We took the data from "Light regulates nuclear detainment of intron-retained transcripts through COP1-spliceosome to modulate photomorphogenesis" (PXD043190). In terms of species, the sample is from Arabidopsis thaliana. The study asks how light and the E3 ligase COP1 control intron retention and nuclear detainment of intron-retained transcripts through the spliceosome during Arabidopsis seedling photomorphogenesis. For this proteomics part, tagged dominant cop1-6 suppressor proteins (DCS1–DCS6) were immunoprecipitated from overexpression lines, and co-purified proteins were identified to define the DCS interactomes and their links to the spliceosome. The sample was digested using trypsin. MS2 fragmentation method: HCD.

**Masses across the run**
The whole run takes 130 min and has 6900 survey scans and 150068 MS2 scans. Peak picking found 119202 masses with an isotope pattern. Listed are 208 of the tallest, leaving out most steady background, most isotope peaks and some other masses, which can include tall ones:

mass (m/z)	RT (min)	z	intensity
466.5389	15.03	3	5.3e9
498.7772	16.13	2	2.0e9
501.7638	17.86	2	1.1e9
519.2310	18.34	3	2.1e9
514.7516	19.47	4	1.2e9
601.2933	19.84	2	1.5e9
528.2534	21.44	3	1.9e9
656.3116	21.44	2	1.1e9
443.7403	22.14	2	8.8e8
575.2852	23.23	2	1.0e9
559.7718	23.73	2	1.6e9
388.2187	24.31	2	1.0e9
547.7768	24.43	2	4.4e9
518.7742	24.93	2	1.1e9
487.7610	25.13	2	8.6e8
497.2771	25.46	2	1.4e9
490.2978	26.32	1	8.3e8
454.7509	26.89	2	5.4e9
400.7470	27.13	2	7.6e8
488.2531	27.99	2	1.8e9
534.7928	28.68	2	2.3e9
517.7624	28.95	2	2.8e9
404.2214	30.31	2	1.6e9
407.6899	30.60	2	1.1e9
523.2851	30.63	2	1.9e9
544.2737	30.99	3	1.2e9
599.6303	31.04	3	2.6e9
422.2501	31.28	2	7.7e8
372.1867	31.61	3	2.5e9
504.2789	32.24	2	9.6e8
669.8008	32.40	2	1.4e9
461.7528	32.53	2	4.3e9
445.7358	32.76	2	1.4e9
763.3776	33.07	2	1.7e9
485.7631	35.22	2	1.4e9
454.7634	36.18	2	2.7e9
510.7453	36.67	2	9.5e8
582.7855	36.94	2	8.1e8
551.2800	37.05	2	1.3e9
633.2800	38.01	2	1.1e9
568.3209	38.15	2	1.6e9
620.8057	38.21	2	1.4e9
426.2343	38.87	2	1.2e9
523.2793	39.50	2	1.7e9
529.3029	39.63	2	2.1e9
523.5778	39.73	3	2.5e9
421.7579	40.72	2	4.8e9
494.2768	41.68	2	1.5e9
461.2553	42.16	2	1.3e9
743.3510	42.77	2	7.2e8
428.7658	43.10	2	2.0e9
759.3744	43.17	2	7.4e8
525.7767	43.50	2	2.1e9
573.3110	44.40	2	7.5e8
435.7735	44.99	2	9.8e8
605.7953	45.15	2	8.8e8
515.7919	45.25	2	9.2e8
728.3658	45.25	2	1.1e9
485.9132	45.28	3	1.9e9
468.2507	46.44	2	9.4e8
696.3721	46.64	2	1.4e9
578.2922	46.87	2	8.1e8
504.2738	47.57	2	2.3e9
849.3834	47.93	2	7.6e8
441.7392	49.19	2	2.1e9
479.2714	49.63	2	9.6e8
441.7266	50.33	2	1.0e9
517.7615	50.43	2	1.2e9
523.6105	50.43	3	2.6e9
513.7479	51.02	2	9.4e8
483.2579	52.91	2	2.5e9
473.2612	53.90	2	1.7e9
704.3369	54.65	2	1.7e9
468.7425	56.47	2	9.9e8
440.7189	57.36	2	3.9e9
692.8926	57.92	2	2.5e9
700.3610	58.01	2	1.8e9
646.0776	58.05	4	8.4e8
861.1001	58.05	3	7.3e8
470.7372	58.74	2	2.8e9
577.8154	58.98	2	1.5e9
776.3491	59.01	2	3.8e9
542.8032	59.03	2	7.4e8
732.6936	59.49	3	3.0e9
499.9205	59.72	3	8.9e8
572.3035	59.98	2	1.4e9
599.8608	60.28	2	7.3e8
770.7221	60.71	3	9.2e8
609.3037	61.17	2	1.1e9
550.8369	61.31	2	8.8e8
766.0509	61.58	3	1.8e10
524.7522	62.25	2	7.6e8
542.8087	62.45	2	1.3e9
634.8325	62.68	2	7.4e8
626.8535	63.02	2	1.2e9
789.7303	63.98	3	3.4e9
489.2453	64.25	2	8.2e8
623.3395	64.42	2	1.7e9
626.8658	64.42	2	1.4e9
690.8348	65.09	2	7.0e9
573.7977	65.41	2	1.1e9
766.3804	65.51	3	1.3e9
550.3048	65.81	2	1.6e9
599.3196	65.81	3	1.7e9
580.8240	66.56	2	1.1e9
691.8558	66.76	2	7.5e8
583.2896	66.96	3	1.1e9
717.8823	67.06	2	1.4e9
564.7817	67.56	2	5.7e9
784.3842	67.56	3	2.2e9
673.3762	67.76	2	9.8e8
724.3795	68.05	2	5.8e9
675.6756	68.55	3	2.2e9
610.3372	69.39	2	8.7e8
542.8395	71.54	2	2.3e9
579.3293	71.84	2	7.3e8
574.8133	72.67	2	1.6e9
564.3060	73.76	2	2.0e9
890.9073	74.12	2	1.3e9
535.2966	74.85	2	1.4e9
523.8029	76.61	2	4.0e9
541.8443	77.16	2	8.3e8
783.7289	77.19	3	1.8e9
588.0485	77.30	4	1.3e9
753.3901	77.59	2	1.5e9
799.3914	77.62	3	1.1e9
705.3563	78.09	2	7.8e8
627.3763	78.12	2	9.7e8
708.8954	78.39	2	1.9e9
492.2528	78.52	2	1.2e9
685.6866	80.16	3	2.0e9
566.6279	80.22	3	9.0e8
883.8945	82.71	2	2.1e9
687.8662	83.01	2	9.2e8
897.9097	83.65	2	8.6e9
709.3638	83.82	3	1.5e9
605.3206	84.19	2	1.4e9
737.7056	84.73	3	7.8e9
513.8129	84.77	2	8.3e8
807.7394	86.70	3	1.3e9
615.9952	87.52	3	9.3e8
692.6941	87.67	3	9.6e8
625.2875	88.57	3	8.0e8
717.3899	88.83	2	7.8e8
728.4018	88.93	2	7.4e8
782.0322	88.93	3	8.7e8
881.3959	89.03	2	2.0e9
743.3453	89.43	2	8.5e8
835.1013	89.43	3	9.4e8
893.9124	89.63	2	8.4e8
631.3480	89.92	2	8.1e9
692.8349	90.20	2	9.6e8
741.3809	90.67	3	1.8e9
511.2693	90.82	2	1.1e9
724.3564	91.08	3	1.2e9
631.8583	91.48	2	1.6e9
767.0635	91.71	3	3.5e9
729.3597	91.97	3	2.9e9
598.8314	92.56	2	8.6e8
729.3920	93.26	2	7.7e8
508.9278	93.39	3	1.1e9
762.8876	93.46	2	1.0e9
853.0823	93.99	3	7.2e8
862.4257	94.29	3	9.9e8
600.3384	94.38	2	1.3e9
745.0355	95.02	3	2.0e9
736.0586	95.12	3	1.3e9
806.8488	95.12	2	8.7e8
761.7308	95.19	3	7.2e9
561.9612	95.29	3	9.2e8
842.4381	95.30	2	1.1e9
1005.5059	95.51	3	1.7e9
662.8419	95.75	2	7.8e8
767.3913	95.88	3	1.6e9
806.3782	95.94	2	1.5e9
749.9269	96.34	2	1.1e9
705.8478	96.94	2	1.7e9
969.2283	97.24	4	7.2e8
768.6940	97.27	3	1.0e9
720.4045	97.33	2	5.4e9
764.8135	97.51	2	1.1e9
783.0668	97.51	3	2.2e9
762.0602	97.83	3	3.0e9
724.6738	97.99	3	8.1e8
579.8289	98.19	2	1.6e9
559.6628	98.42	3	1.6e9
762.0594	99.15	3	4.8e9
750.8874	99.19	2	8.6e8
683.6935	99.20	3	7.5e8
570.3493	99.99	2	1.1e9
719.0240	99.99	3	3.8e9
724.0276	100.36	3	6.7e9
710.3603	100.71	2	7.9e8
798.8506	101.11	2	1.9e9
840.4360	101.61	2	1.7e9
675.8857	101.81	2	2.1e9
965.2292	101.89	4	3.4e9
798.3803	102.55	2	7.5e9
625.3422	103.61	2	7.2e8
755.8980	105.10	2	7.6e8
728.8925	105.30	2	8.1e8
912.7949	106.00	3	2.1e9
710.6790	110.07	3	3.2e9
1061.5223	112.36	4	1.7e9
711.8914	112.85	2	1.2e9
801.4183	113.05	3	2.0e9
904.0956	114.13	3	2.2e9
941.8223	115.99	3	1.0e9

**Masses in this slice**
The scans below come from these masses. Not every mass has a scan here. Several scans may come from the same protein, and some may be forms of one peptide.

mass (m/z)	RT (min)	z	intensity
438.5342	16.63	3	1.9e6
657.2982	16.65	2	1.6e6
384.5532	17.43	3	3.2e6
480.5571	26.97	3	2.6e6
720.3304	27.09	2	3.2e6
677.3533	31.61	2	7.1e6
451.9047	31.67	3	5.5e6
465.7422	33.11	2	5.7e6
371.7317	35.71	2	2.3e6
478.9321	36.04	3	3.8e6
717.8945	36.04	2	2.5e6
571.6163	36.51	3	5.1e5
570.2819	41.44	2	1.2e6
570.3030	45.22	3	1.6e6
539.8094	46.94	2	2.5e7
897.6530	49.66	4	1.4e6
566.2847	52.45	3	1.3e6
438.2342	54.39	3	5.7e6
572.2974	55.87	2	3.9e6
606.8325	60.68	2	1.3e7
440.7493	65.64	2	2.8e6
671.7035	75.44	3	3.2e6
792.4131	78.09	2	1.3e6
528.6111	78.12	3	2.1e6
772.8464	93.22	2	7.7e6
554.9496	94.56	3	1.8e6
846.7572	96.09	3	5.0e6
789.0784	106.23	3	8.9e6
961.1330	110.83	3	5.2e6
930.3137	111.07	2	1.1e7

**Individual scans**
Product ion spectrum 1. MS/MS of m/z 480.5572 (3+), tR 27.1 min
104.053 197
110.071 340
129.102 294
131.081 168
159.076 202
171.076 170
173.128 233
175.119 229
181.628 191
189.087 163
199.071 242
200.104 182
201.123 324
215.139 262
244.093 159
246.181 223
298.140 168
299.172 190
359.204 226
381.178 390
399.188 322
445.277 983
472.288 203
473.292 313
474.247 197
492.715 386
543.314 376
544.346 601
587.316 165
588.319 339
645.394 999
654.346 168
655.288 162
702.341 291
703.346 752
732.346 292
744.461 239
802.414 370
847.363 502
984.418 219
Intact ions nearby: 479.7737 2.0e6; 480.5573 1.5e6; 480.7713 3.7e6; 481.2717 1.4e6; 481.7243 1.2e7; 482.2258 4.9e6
Candidate peptides: {"IENVHDEEAPMR": 0.90}
Source protein: Probable splicing factor 3A subunit 1 (At1g14650, Q8RXF1)
Peak annotations:
  175.119 y1 +R
  474.247 y4 +APM
  847.363 y7 +DEE
  984.418 y8 +H
  492.715 y8²⁺
  215.139 a2
  298.140 internal-EAP
  104.053 immonium M
  110.071 immonium H
Likely co-fragmented peptide: GTVDDISPR [z=2] - b2 159.076, y3 359.204, y4 472.288, y5 587.316, y6 702.341

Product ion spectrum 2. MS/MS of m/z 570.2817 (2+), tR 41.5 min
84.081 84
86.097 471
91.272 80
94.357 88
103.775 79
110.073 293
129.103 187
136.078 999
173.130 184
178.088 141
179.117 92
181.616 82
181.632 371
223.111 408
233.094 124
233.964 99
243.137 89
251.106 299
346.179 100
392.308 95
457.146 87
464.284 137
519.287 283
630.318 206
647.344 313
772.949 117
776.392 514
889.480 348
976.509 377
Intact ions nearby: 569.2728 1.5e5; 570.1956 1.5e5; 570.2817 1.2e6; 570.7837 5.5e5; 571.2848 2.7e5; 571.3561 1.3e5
Candidate peptides: {"YSLEQGDLSK": 0.99}
Source protein: Oxysterol-binding protein-related protein 3C (ORP3C, Q93Y40)
Peak annotations:
  519.287 y5
  647.344 y6 +Q
  776.392 y7 +E
  889.480 y8 +L
  976.509 y9 +S
  251.106 b2 +YS
  129.103 y1-H2O
  630.318 y6-NH3
  233.094 b2-H2O
  346.179 b3-H2O
  223.111 a2
  243.137 internal-LE
  84.081 immonium K-NH3
  86.097 immonium L/I
  136.078 immonium Y

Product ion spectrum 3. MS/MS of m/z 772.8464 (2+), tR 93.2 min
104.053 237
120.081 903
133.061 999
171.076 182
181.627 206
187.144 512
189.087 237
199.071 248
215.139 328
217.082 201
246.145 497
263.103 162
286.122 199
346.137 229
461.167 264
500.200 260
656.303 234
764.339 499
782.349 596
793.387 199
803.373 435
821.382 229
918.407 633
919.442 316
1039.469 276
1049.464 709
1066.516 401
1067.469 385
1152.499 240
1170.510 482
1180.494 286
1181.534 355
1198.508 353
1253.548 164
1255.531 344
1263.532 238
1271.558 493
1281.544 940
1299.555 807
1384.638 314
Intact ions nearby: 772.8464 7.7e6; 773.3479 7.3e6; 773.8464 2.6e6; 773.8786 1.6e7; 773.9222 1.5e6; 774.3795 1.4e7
Candidate peptides: {"ESFDFRPGMMTIN": 0.99}
Source protein: S-adenosylmethionine synthase 1 (SAM1, P23686)
Peak annotations:
  133.061 y1 +N
  246.145 y2 +I
  919.442 y8
  1066.516 y9 +F
  1181.534 y10 +D
  217.082 b2 +ES
  782.349 b6
  1067.469 b9 +PGM
  1198.508 b10 +M
  1299.555 b11 +T
  656.303 y11-NH3²⁺
  199.071 b2-H2O
  346.137 b3-H2O
  461.167 b4-H2O
  918.407 b8-H2O
  1049.464 b9-H2O
  1180.494 b10-H2O
  1281.544 b11-H2O
  189.087 a2
  1039.469 a9
  1170.510 a10
  1271.558 a11
  764.339 p-NH3²⁺
  187.144 internal-TI-CO
  215.139 internal-TI
  263.103 internal-FD
  286.122 internal-PGM
  104.053 immonium M
  120.081 immonium F

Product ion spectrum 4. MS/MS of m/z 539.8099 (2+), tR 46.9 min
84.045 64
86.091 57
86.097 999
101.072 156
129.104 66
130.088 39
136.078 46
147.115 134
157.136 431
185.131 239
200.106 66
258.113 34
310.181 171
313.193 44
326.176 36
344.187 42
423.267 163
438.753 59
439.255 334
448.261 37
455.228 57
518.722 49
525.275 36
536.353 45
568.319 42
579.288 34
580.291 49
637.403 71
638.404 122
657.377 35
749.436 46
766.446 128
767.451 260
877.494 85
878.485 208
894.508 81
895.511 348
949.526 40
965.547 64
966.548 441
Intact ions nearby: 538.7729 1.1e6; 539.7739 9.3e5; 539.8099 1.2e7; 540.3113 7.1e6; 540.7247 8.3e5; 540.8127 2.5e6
Candidate peptides: {"IAQETILYK": 0.99}
Source protein: DUF7725 domain-containing protein (At5g53620, A0A178UAS7)
Peak annotations:
  147.115 y1 +K
  310.181 y2 +Y
  423.267 y3 +L
  536.353 y4 +I
  637.403 y5 +T
  766.446 y6 +E
  894.508 y7 +Q
  965.547 y8 +A
  185.131 b2 +IA
  313.193 b3 +Q
  129.104 y1-H2O
  130.088 y1-NH3
  438.753 y7-H2O²⁺
  525.275 b5-H2O
  157.136 a2
  200.106 internal-AQ
  258.113 internal-QE
  326.176 internal-ETI-H2O
  344.187 internal-ETI
  84.045 immonium E-H2O
  86.097 immonium L/I
  101.072 immonium Q
  136.078 immonium Y

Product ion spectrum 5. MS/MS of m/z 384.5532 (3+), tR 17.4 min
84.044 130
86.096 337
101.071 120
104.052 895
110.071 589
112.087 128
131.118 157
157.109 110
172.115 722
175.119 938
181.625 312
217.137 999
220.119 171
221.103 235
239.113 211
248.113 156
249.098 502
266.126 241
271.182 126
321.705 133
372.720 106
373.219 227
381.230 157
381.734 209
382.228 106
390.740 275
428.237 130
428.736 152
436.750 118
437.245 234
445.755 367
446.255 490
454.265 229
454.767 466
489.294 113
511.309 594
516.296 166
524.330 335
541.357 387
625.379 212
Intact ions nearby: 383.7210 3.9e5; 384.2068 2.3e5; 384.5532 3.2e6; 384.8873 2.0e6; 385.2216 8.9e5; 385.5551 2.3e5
Candidate peptides: no peptide assigned

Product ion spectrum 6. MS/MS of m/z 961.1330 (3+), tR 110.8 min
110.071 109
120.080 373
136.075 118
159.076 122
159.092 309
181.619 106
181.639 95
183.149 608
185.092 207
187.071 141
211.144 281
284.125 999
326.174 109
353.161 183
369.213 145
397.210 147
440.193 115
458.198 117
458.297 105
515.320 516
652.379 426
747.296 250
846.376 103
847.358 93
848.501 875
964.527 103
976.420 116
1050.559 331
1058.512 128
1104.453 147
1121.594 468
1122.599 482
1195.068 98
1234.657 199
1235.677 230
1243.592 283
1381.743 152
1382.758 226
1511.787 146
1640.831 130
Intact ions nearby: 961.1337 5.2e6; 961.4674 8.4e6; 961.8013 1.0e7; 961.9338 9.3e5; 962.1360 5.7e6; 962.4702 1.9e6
Candidate peptides: {"DAPLPSWSSSDVEEFIASDPVHGPTLK": 0.90}
Source protein: Succinate dehydrogenase subunit 6, mitochondrial (SDH6, Q941A6)
Peak annotations:
  458.297 y4
  515.320 y5 +G
  652.379 y6 +H
  848.501 y8 +PV
  1050.559 y10 +SD
  1121.594 y11 +A
  1381.743 y13 +FI
  187.071 b2 +DA
  284.125 b3 +P
  397.210 b4 +L
  159.076 a2
  369.213 a4
  183.149 internal-PL-CO
  185.092 internal-PS
  211.144 internal-PL
  110.071 immonium H
  120.080 immonium F
  159.092 immonium W
  1122.599 y11 M+1
  1382.758 y13 M+1

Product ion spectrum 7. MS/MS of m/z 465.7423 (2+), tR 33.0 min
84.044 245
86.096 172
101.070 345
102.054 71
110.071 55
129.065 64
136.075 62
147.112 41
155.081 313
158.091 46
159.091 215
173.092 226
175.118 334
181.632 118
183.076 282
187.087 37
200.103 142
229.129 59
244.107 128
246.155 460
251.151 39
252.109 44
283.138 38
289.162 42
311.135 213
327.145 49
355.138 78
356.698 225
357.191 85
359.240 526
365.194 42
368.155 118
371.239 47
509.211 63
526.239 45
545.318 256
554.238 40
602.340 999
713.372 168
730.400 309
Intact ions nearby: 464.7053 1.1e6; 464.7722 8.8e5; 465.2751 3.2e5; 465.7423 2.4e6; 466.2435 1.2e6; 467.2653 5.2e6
Candidate peptides: {"EAQGWIAR": 0.99}
Source protein: DUF7725 domain-containing protein (At5g53620, A0A178UAS7)
Peak annotations:
  175.118 y1 +R
  246.155 y2 +A
  359.240 y3 +I
  545.318 y4 +W
  602.340 y5 +G
  730.400 y6 +Q
  158.091 y1-NH3
  229.129 y2-NH3
  713.372 y6-NH3
  357.191 y6-NH3²⁺
  183.076 b2-H2O
  311.135 b3-H2O
  368.155 b4-H2O
  554.238 b5-H2O
  102.054 a1
  173.092 a2
  200.103 internal-AQ
  244.107 internal-GW
  84.044 immonium E-H2O
  86.096 immonium L/I
  101.070 immonium Q
  159.091 immonium W

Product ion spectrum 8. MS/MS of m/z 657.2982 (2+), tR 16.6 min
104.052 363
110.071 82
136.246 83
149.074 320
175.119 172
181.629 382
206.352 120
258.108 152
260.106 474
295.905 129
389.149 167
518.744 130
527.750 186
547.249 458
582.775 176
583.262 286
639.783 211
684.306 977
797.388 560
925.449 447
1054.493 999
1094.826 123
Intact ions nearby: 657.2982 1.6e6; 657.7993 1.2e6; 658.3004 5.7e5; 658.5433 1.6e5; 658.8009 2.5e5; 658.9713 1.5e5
Candidate peptides: {"MQEQLHENER": 0.99}
Source protein: DUF7725 domain-containing protein (At5g53620, A0A178UAS7)
Peak annotations:
  175.119 y1 +R
  547.249 y4 +ENE
  684.306 y5 +H
  797.388 y6 +L
  925.449 y7 +Q
  1054.493 y8 +E
  527.750 y8²⁺
  260.106 b2 +MQ
  389.149 b3 +E
  518.744 y8-H2O²⁺
  582.775 y9-H2O²⁺
  583.262 y9-NH3²⁺
  258.108 internal-QE
  104.052 immonium M
  110.071 immonium H

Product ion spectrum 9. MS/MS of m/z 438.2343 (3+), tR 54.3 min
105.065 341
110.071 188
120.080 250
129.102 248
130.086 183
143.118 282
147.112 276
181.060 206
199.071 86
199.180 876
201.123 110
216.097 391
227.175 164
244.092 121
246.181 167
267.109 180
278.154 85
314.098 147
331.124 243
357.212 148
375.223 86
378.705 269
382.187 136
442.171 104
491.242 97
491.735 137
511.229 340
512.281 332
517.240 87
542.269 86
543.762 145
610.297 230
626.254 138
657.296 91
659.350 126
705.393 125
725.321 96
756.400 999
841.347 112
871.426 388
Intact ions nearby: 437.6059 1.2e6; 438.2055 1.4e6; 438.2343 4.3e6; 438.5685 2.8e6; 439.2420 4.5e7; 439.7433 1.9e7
Candidate peptides: {"LLSQDPFHEVK": 0.99}
Source protein: At1g29350/F15D2_27 (Q8W0Z3)
Peak annotations:
  147.112 y1 +K
  246.181 y2 +V
  375.223 y3 +E
  512.281 y4 +H
  659.350 y5 +F
  756.400 y6 +P
  378.705 y6²⁺
  871.426 y7 +D
  543.762 y9²⁺ +SQ
  227.175 b2 +LL
  129.102 y1-H2O
  130.086 y1-NH3
  357.212 y3-H2O
  491.242 y8-H2O²⁺
  491.735 y8-NH3²⁺
  199.180 a2
  201.123 internal-LS
  216.097 internal-SQ
  244.092 internal-QD
  267.109 internal-HE
  331.124 internal-SQD
  382.187 internal-PFH
  511.229 internal-PFHE
  610.297 internal-PFHEV
  110.071 immonium H
  120.080 immonium F

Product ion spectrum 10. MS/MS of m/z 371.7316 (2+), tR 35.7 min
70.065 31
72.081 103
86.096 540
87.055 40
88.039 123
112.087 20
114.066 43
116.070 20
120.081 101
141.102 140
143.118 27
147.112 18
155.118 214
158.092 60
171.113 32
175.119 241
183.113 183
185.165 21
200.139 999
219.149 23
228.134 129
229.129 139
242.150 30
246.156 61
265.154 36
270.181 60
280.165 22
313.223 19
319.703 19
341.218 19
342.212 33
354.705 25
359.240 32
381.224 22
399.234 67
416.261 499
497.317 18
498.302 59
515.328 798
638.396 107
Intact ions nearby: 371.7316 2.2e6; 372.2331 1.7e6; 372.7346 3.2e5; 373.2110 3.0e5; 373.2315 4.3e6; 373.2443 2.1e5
Candidate peptides: {"NIVGLAR": 0.99}
Source protein: Probable splicing factor 3A subunit 1 (At1g14650, Q8RXF1)
Peak annotations:
  175.119 y1 +R
  246.156 y2 +A
  359.240 y3 +L
  416.261 y4 +G
  515.328 y5 +V
  228.134 b2 +NI
  158.092 y1-NH3
  229.129 y2-NH3
  342.212 y3-NH3
  399.234 y4-NH3
  498.302 y5-NH3
  87.055 a1
  200.139 a2
  143.118 internal-GL-CO
  171.113 internal-GL
  242.150 internal-GLA
  270.181 internal-IVG
  341.218 internal-VGLA
  72.081 immonium V
  86.096 immonium L/I
  112.087 immonium R-NH3

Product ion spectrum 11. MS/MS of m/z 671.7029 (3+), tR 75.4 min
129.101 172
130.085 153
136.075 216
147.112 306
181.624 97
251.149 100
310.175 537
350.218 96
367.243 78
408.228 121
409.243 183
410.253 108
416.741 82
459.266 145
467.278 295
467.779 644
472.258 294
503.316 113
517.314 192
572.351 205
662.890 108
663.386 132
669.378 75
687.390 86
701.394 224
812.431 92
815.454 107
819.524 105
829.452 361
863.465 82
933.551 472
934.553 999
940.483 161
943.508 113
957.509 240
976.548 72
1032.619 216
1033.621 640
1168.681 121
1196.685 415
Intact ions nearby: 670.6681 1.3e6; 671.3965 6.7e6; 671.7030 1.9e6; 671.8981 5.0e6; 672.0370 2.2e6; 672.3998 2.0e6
Candidate peptides: {"LHVHTVQQLQQELANVR": 0.99}
Source protein: DUF7725 domain-containing protein (At5g53620, A0A178UAS7)
Peak annotations:
  459.266 y4
  572.351 y5 +L
  701.394 y6 +E
  829.452 y7 +Q
  957.509 y8 +Q
  251.149 b2 +LH
  350.218 b3 +V
  687.390 b6 +HTV
  815.454 b7 +Q
  408.228 b7²⁺
  943.508 b8 +Q
  472.258 b8²⁺
  812.431 y7-NH3
  940.483 y8-NH3
  669.378 b6-H2O

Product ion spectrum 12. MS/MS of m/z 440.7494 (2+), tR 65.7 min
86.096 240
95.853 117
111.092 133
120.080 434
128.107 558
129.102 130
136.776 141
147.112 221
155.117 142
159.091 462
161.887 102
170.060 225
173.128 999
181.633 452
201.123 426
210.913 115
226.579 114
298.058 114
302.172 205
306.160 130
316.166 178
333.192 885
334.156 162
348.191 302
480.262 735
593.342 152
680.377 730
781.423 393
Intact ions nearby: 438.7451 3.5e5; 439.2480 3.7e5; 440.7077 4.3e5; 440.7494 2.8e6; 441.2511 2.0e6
Candidate peptides: {"VTSIFWK": 0.99}
Source protein: Elongation factor family protein (EMB2785, F4IPW5)
Peak annotations:
  147.112 y1 +K
  333.192 y2 +W
  480.262 y3 +F
  593.342 y4 +I
  680.377 y5 +S
  781.423 y6 +T
  201.123 b2 +VT
  129.102 y1-H2O
  316.166 y2-NH3
  173.128 a2
  302.172 internal-TSI
  306.160 internal-FW-CO
  334.156 internal-FW
  348.191 internal-SIF
  86.096 immonium L/I
  120.080 immonium F
  159.091 immonium W

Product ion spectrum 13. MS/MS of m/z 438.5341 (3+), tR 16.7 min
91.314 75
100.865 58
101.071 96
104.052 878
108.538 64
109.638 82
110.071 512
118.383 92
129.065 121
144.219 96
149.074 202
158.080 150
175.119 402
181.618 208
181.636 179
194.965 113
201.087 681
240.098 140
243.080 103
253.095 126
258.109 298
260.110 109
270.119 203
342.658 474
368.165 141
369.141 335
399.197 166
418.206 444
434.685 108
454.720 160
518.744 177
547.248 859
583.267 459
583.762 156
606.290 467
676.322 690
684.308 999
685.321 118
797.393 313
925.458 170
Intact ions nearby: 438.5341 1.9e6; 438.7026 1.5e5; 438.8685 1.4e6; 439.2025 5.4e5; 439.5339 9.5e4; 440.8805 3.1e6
Same neutral mass as scan 8, in a different charge state and at about the same time. Shared peaks include that scan's b2, y1, y4, y5, y6 and y7.
Candidate peptides: {"MQEQLHENER": 0.99}
Source protein: DUF7725 domain-containing protein (At5g53620, A0A178UAS7)
Peak annotations:
  175.119 y1 +R
  418.206 y3 +NE
  547.248 y4 +E
  684.308 y5 +H
  342.658 y5²⁺
  797.393 y6 +L
  399.197 y6²⁺
  925.458 y7 +Q
  260.110 b2 +MQ
  454.720 y7-NH3²⁺
  518.744 y8-H2O²⁺
  583.267 y9-NH3²⁺
  243.080 b2-NH3
  240.098 internal-QE-H2O
  258.109 internal-QE
  101.071 immonium Q
  104.052 immonium M
  110.071 immonium H

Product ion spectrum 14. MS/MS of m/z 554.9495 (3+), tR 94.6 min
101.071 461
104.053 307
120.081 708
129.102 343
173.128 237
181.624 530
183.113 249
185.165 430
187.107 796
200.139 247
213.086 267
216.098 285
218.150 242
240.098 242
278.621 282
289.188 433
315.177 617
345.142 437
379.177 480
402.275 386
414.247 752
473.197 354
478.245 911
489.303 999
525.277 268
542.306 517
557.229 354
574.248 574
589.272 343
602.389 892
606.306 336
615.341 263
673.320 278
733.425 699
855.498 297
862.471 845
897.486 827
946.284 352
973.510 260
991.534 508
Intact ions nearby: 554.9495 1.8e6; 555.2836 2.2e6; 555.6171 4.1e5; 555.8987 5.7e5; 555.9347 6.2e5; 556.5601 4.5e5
Candidate peptides: {"TNEQTVQEMLSLAAK": 0.99}
Source protein: 26S proteasome non-ATPase regulatory subunit 14 homolog (RPN11, Q9LT08)
Peak annotations:
  218.150 y2 +AK
  289.188 y3 +A
  402.275 y4 +L
  489.303 y5 +S
  602.389 y6 +L
  733.425 y7 +M
  862.471 y8 +E
  216.098 b2 +TN
  345.142 b3 +E
  473.197 b4 +Q
  574.248 b5 +T
  673.320 b6 +V
  129.102 y1-H2O
  200.139 y2-H2O
  973.510 y9-NH3
  557.229 b5-NH3
  101.071 immonium Q
  104.053 immonium M

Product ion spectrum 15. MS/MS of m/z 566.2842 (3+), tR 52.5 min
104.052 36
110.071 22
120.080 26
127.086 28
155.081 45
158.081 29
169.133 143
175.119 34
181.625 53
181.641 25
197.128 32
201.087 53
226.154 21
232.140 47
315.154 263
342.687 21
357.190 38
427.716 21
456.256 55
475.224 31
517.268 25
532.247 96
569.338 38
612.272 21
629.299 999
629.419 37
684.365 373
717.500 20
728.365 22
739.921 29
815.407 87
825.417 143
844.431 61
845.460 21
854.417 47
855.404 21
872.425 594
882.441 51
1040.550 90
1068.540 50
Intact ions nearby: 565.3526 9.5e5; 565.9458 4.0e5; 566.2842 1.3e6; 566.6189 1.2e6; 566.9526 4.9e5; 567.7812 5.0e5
Candidate peptides: {"RAEVIDMGPVPGNEGR": 0.99}
Source protein: Elongation factor family protein (EMB2785, F4IPW5)
Peak annotations:
  175.119 y1 +R
  232.140 y2 +G
  475.224 y4 +NE
  532.247 y5 +G
  629.299 y6 +P
  315.154 y6²⁺
  728.365 y7 +V
  825.417 y8 +P
  882.441 y9 +G
  357.190 b3 +RAE
  456.256 b4 +V
  569.338 b5 +I
  684.365 b6 +D
  342.687 b6²⁺
  815.407 b7 +M
  872.425 b8 +G
  1068.540 b10 +PV
  612.272 y6-NH3
  854.417 b8-H2O
  855.404 b8-NH3
  427.716 b8-H2O²⁺
  844.431 a8
  1040.550 a10
  127.086 internal-GP-CO
  155.081 internal-GP
  169.133 internal-PV-CO
  197.128 internal-PV
  201.087 internal-AE
  104.052 immonium M

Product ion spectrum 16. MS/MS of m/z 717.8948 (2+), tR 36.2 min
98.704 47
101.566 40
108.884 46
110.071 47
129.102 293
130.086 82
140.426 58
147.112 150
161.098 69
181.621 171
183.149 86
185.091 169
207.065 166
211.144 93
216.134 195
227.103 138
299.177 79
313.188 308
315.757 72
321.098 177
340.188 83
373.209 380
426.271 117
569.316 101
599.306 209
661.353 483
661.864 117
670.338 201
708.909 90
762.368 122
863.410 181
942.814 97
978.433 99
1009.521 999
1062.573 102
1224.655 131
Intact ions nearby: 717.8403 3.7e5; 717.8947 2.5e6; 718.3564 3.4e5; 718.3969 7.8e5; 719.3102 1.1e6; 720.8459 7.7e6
Candidate peptides: {"IPSKPLEAPEPEK": 0.99}
Source protein: Probable splicing factor 3A subunit 1 (At1g14650, Q8RXF1)
Peak annotations:
  147.112 y1 +K
  373.209 y3 +PE
  599.306 y5 +PE
  670.338 y6 +A
  1009.521 y9 +PLE
  569.316 y10²⁺ +K
  1224.655 y11 +S
  661.353 y12²⁺ +P
  211.144 b2 +IP
  426.271 b4 +SK
  1062.573 b10
  129.102 y1-H2O
  130.086 y1-NH3
  183.149 a2
  185.091 internal-PS
  216.134 internal-SK
  227.103 internal-PE
  313.188 internal-PSK
  340.188 internal-PLE

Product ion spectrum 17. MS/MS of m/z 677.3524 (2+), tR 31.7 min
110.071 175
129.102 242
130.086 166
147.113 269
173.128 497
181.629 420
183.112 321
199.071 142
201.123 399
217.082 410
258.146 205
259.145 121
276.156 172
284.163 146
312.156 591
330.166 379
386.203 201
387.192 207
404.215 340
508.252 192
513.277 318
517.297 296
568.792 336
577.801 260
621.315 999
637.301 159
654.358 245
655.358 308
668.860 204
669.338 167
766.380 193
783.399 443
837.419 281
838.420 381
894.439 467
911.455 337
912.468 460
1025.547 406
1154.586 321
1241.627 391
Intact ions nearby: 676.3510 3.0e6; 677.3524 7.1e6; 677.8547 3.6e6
Candidate peptides: {"ISELQEHIQEK": 0.99}
Source protein: DUF7725 domain-containing protein (At5g53620, A0A178UAS7)
Peak annotations:
  147.113 y1 +K
  276.156 y2 +E
  404.215 y3 +Q
  517.297 y4 +I
  654.358 y5 +H
  783.399 y6 +E
  911.455 y7 +Q
  201.123 b2 +IS
  330.166 b3 +E
  129.102 y1-H2O
  130.086 y1-NH3
  258.146 y2-H2O
  386.203 y3-H2O
  387.192 y3-NH3
  766.380 y6-NH3
  894.439 y7-NH3
  183.112 b2-H2O
  312.156 b3-H2O
  173.128 a2
  199.071 internal-SE-H2O
  217.082 internal-SE
  508.252 internal-LQEH
  110.071 immonium H

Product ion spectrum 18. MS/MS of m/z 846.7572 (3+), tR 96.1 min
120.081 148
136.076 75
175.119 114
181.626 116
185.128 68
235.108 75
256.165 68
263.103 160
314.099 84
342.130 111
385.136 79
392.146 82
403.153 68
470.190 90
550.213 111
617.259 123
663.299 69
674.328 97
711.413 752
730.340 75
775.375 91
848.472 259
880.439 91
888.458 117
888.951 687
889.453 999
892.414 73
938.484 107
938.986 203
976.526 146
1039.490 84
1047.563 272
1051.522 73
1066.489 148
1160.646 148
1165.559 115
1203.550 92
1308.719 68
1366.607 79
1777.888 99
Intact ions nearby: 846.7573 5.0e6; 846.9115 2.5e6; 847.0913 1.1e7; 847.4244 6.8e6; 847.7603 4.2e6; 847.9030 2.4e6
Candidate peptides: {"FDESALVPEDQFLAQHPGPATIR": 0.99}
Source protein: Probable splicing factor 3A subunit 1 (At1g14650, Q8RXF1)
Peak annotations:
  175.119 y1 +R
  711.413 y7
  848.472 y8 +H
  976.526 y9 +Q
  1047.563 y10 +A
  1160.646 y11 +L
  888.951 y16²⁺
  938.484 y17²⁺ +V
  263.103 b2 +FD
  392.146 b3 +E
  550.213 b5 +SA
  663.299 b6 +L
  880.439 y16-NH3²⁺
  1066.489 b20-H2O²⁺
  235.108 a2
  185.128 internal-AL
  342.130 internal-PED
  470.190 internal-PEDQ
  617.259 internal-PEDQF
  730.340 internal-PEDQFL
  120.081 immonium F
  889.453 y16²⁺ M+1
  938.986 y17²⁺ M+1

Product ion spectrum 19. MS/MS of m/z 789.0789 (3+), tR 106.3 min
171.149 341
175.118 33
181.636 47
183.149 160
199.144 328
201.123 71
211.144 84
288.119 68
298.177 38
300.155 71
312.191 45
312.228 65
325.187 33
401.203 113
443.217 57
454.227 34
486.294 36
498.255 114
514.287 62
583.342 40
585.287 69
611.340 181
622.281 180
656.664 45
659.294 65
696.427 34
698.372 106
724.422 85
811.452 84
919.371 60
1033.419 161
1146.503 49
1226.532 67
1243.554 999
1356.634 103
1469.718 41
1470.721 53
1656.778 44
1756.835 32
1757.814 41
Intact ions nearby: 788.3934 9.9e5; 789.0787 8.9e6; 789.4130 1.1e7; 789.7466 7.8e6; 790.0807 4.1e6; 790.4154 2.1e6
Candidate peptides: {"VVISPITGELIPINEMSEHMR": 0.99}
Source protein: Probable splicing factor 3A subunit 1 (At1g14650, Q8RXF1)
Peak annotations:
  175.118 y1 +R
  443.217 y3 +HM
  659.294 y5 +SE
  919.371 y7 +EM
  1033.419 y8 +N
  1146.503 y9 +I
  1243.554 y10 +P
  622.281 y10²⁺
  1356.634 y11 +I
  1469.718 y12 +L
  1756.835 y15 +TGE
  199.144 b2 +VV
  312.228 b3 +I
  1226.532 y10-NH3
  171.149 a2
  183.149 internal-PI-CO
  201.123 internal-IS
  211.144 internal-PI
  288.119 internal-TGE
  298.177 internal-ISP
  300.155 internal-GEL
  312.191 internal-PIT
  325.187 internal-PIN
  401.203 internal-ITGE
  454.227 internal-PINE
  498.255 internal-PITGE
  611.340 internal-PITGEL
  1470.721 y12 M+1

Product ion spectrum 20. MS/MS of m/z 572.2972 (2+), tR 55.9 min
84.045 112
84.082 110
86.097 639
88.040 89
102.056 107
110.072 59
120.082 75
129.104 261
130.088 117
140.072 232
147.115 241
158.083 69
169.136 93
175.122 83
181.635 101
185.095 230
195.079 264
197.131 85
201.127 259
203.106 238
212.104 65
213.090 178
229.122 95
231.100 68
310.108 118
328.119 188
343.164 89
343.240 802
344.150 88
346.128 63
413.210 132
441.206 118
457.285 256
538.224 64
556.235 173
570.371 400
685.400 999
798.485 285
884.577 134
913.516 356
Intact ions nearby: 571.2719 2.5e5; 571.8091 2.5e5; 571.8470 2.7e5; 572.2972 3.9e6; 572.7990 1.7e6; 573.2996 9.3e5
Candidate peptides: {"ETDLDLNPVK": 0.99}
Source protein: Elongation factor family protein (EMB2785, F4IPW5)
Peak annotations:
  147.115 y1 +K
  343.240 y3 +PV
  457.285 y4 +N
  570.371 y5 +L
  685.400 y6 +D
  798.485 y7 +L
  913.516 y8 +D
  231.100 b2 +ET
  346.128 b3 +D
  129.104 y1-H2O
  130.088 y1-NH3
  213.090 b2-H2O
  328.119 b3-H2O
  441.206 b4-H2O
  556.235 b5-H2O
  102.056 a1
  203.106 a2
  169.136 internal-PV-CO
  197.131 internal-PV
  201.127 internal-DL-CO
  212.104 internal-NP
  229.122 internal-DL
  343.164 internal-DLN
  344.150 internal-DLD
  84.045 immonium E-H2O
  84.082 immonium K-NH3
  86.097 immonium L/I
  88.040 immonium D

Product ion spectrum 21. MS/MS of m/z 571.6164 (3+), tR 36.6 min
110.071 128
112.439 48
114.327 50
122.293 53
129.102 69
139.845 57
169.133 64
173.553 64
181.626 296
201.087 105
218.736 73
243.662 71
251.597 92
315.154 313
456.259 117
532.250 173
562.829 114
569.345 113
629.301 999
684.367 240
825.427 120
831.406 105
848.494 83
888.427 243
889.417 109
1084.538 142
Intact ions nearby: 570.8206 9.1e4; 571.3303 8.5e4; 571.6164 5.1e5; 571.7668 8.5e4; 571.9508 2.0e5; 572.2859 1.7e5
Against scan 15, the neutral mass is about 16.00 Da heavier. Recurring here: that scan's b4, b5, b6, y5, y6, y6²⁺ and y8. Moved by the same mass: that scan's b7 to 831.406, b8 to 888.427, b10 to 1084.538.
Candidate peptides: {"RAEVIDM(ox)GPVPGNEGR": 0.90}
Source protein: Elongation factor family protein (EMB2785, F4IPW5)
Peak annotations:
  532.250 y5
  629.301 y6 +P
  315.154 y6²⁺
  825.427 y8 +PV
  456.259 b4
  569.345 b5 +I
  684.367 b6 +D
  831.406 b7 +M(ox)
  888.427 b8 +G
  1084.538 b10 +PV
  201.087 internal-AE

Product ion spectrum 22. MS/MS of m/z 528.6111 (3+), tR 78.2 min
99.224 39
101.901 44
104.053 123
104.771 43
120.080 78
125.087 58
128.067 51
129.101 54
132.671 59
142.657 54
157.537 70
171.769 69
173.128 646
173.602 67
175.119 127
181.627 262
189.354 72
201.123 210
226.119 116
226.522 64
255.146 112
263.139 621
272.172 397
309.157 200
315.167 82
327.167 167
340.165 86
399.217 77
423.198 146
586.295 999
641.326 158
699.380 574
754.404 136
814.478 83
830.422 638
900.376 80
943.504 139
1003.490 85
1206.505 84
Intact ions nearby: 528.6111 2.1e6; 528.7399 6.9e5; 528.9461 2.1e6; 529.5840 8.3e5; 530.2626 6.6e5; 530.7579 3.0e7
Candidate peptides: {"SINPQTIMLGQEPR": 0.99}
Source protein: 26S proteasome non-ATPase regulatory subunit 14 homolog (RPN11, Q9LT08)
Peak annotations:
  175.119 y1 +R
  272.172 y2 +P
  586.295 y5 +GQE
  699.380 y6 +L
  830.422 y7 +M
  943.504 y8 +I
  201.123 b2 +SI
  315.167 b3 +N
  641.326 b6 +PQT
  754.404 b7 +I
  255.146 y2-NH3
  173.128 a2
  226.119 internal-PQ
  309.157 internal-PQT-H2O
  327.167 internal-PQT
  104.053 immonium M

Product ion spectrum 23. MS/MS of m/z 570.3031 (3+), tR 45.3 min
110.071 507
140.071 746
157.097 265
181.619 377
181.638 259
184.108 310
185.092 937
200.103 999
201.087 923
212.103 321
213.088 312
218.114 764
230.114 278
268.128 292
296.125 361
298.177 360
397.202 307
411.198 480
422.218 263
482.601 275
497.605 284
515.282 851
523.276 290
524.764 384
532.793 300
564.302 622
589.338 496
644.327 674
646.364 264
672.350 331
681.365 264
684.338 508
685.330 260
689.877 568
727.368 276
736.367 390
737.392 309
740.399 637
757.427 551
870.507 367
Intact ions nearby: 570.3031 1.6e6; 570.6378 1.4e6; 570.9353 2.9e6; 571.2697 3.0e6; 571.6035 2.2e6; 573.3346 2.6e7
Candidate peptides: {"QTTSNLGHLNKPSIQA": 0.99}
Source protein: 26S proteasome non-ATPase regulatory subunit 14 homolog (RPN11, Q9LT08)
Peak annotations:
  218.114 y2 +QA
  515.282 y5 +PSI
  757.427 y7 +NK
  870.507 y8 +L
  532.793 y10²⁺ +GH
  589.338 y11²⁺ +L
  646.364 y12²⁺ +N
  689.877 y13²⁺ +S
  740.399 y14²⁺ +T
  230.114 b2 +QT
  200.103 y2-H2O
  201.087 y2-NH3
  681.365 y13-NH3²⁺
  212.103 b2-H2O
  213.088 b2-NH3
  684.338 b7-H2O
  411.198 b8-H2O²⁺
  524.764 b10-H2O²⁺
  737.392 b14-H2O²⁺
  564.302 p-H2O³⁺
  157.097 internal-PS-CO
  185.092 internal-PS
  298.177 internal-PSI
  422.218 internal-NLGH
  110.071 immonium H

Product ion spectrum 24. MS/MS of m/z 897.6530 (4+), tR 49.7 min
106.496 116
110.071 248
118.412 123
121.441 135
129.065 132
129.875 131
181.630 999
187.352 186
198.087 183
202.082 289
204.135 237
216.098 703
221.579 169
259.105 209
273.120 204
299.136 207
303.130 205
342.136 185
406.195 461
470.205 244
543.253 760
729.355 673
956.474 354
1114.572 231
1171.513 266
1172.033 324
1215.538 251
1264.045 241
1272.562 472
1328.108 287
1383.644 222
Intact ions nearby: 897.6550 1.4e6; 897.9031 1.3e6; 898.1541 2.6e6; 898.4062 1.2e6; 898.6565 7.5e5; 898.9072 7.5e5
Candidate peptides: {"TNSGGASQTIQNSGNQFDAHGNSAESANISVHSN(deam)GK": 0.60}
Source protein: DUF7725 domain-containing protein (At5g53620, A0A178UAS7), if the peptide is right
Peak annotations:
  204.135 y2 +GK
  406.195 y4 +SN(deam)
  543.253 y5 +H
  729.355 y7 +SV
  956.474 y9 +NI
  1171.513 y23²⁺
  216.098 b2 +TN
  303.130 b3 +S
  1383.644 y14-H2O
  198.087 b2-H2O
  342.136 b4-H2O
  470.205 b6-H2O
  129.065 internal-GA
  202.082 internal-NS
  259.105 internal-NSG
  273.120 internal-NSA
  110.071 immonium H

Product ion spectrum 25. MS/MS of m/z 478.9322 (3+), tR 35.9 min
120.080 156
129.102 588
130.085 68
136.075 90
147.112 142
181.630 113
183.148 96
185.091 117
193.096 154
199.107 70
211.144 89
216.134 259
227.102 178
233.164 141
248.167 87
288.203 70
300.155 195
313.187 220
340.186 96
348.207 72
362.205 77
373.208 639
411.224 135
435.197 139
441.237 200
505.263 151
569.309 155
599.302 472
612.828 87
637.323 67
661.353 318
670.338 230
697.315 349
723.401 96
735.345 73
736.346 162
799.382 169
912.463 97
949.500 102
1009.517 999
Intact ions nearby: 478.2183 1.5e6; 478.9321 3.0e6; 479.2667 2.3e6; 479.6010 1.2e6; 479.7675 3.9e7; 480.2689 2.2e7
The same neutral mass as scan 16, at another charge and at about the same time. Shared peaks include that scan's b2, y1, y3, y5, y6, y9, y10²⁺ and y12²⁺.
Candidate peptides: {"IPSKPLEAPEPEK": 0.99}
Source protein: Probable splicing factor 3A subunit 1 (At1g14650, Q8RXF1)
Peak annotations:
  147.112 y1 +K
  373.208 y3 +PE
  599.302 y5 +PE
  300.155 y5²⁺
  670.338 y6 +A
  799.382 y7 +E
  912.463 y8 +L
  1009.517 y9 +P
  505.263 y9²⁺
  569.309 y10²⁺ +K
  612.828 y11²⁺ +S
  661.353 y12²⁺ +P
  441.237 y12³⁺
  211.144 b2 +IP
  129.102 y1-H2O
  130.085 y1-NH3
  183.148 a2
  185.091 internal-PS
  199.107 internal-PE-CO
  216.134 internal-SK
  227.102 internal-PE
  313.187 internal-PSK
  340.186 internal-PLE
  411.224 internal-PLEA

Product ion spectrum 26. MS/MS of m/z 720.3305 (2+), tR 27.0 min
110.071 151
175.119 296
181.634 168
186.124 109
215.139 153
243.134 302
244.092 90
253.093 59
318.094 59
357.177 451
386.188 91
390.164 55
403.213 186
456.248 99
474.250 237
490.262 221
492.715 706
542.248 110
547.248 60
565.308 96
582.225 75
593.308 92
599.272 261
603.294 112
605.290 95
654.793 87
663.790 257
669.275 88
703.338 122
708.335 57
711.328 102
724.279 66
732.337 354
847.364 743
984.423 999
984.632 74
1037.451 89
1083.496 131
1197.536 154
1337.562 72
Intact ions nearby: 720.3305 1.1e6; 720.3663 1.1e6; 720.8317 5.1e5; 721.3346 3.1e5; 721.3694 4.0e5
Same neutral mass as scan 1, at another charge and at about the same time. Shared peaks include that scan's y1, y4, y7, y8 and y8²⁺.
Candidate peptides: {"IENVHDEEAPMR": 0.99}
Source protein: Probable splicing factor 3A subunit 1 (At1g14650, Q8RXF1)
Peak annotations:
  175.119 y1 +R
  403.213 y3 +PM
  474.250 y4 +A
  603.294 y5 +E
  732.337 y6 +E
  847.364 y7 +D
  984.423 y8 +H
  492.715 y8²⁺
  1083.496 y9 +V
  542.248 y9²⁺
  1197.536 y10 +N
  599.272 y10²⁺
  663.790 y11²⁺ +E
  243.134 b2 +IE
  357.177 b3 +N
  456.248 b4 +V
  593.308 b5 +H
  708.335 b6 +D
  1037.451 b9 +EEA
  386.188 y3-NH3
  654.793 y11-H2O²⁺
  215.139 a2
  565.308 a5
  711.328 p-H2O²⁺
  244.092 internal-EN
  253.093 internal-HD
  110.071 immonium H

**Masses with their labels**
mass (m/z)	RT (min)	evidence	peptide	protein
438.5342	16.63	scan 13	MQEQLHENER	DUF7725 domain-containing protein (A0A178UAS7)
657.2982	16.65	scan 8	MQEQLHENER	DUF7725 domain-containing protein (A0A178UAS7)
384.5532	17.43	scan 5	no label	-
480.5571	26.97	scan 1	IENVHDEEAPMR	At1g14650
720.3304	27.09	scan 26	IENVHDEEAPMR	At1g14650
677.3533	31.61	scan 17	ISELQEHIQEK	DUF7725 domain-containing protein (A0A178UAS7)
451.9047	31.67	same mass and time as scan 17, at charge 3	ISELQEHIQEK	DUF7725 domain-containing protein (A0A178UAS7)
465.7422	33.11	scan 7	EAQGWIAR	DUF7725 domain-containing protein (A0A178UAS7)
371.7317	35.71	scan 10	NIVGLAR	At1g14650
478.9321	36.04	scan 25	IPSKPLEAPEPEK	At1g14650
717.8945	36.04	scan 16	IPSKPLEAPEPEK	At1g14650
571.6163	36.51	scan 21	RAEVIDM(ox)GPVPGNEGR	Elongation factor family protein (F4IPW5)
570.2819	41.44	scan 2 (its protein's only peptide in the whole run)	YSLEQGDLSK	ORP3C (rests on one peptide)
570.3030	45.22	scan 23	QTTSNLGHLNKPSIQA	RPN11
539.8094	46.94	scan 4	IAQETILYK	DUF7725 domain-containing protein (A0A178UAS7)
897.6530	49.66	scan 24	TNSGGASQTIQNSGNQFDAHGNSAESANISVHSN(deam)GK (uncertain)	DUF7725 domain-containing protein (A0A178UAS7), if the peptide is right
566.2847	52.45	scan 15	RAEVIDMGPVPGNEGR	Elongation factor family protein (F4IPW5)
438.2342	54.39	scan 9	LLSQDPFHEVK	At1g29350/F15D2_27 (Q8W0Z3)
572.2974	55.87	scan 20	ETDLDLNPVK	Elongation factor family protein (F4IPW5)
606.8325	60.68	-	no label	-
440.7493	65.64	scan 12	VTSIFWK	Elongation factor family protein (F4IPW5)
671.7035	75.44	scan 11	LHVHTVQQLQQELANVR	DUF7725 domain-containing protein (A0A178UAS7)
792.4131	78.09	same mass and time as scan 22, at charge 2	SINPQTIMLGQEPR	RPN11
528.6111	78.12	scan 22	SINPQTIMLGQEPR	RPN11
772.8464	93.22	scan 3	ESFDFRPGMMTIN	SAM1
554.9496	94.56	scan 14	TNEQTVQEMLSLAAK	RPN11
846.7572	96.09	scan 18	FDESALVPEDQFLAQHPGPATIR	At1g14650
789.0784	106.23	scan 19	VVISPITGELIPINEMSEHMR	At1g14650
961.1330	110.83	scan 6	DAPLPSWSSSDVEEFIASDPVHGPTLK	SDH6
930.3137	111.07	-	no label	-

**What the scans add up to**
- Scans 1, 10, 16, 18, 19, 25 and 26: 5 peptides of Probable splicing factor 3A subunit 1 (At1g14650, Q8RXF1). These scans cover residues 165-177, 379-390, 411-431, 464-470 and 684-706 of its 785 residues.
- Scans 4, 7, 8, 11, 13 and 17: 5 peptides of DUF7725 domain-containing protein (At5g53620, A0A178UAS7). These scans cover residues 125-134, 195-205, 218-226, 232-239 and 282-298 of its 682 residues. Scan 24 may belong here too.
- Scans 12, 15, 20 and 21: 3 peptides of Elongation factor family protein (EMB2785, F4IPW5). These scans cover residues 114-120, 487-502 and 595-604 of its 671 residues.
- Scans 14, 22 and 23: 3 peptides of 26S proteasome non-ATPase regulatory subunit 14 homolog (RPN11, Q9LT08). These scans cover residues 161-190 and 239-253 of its 308 residues.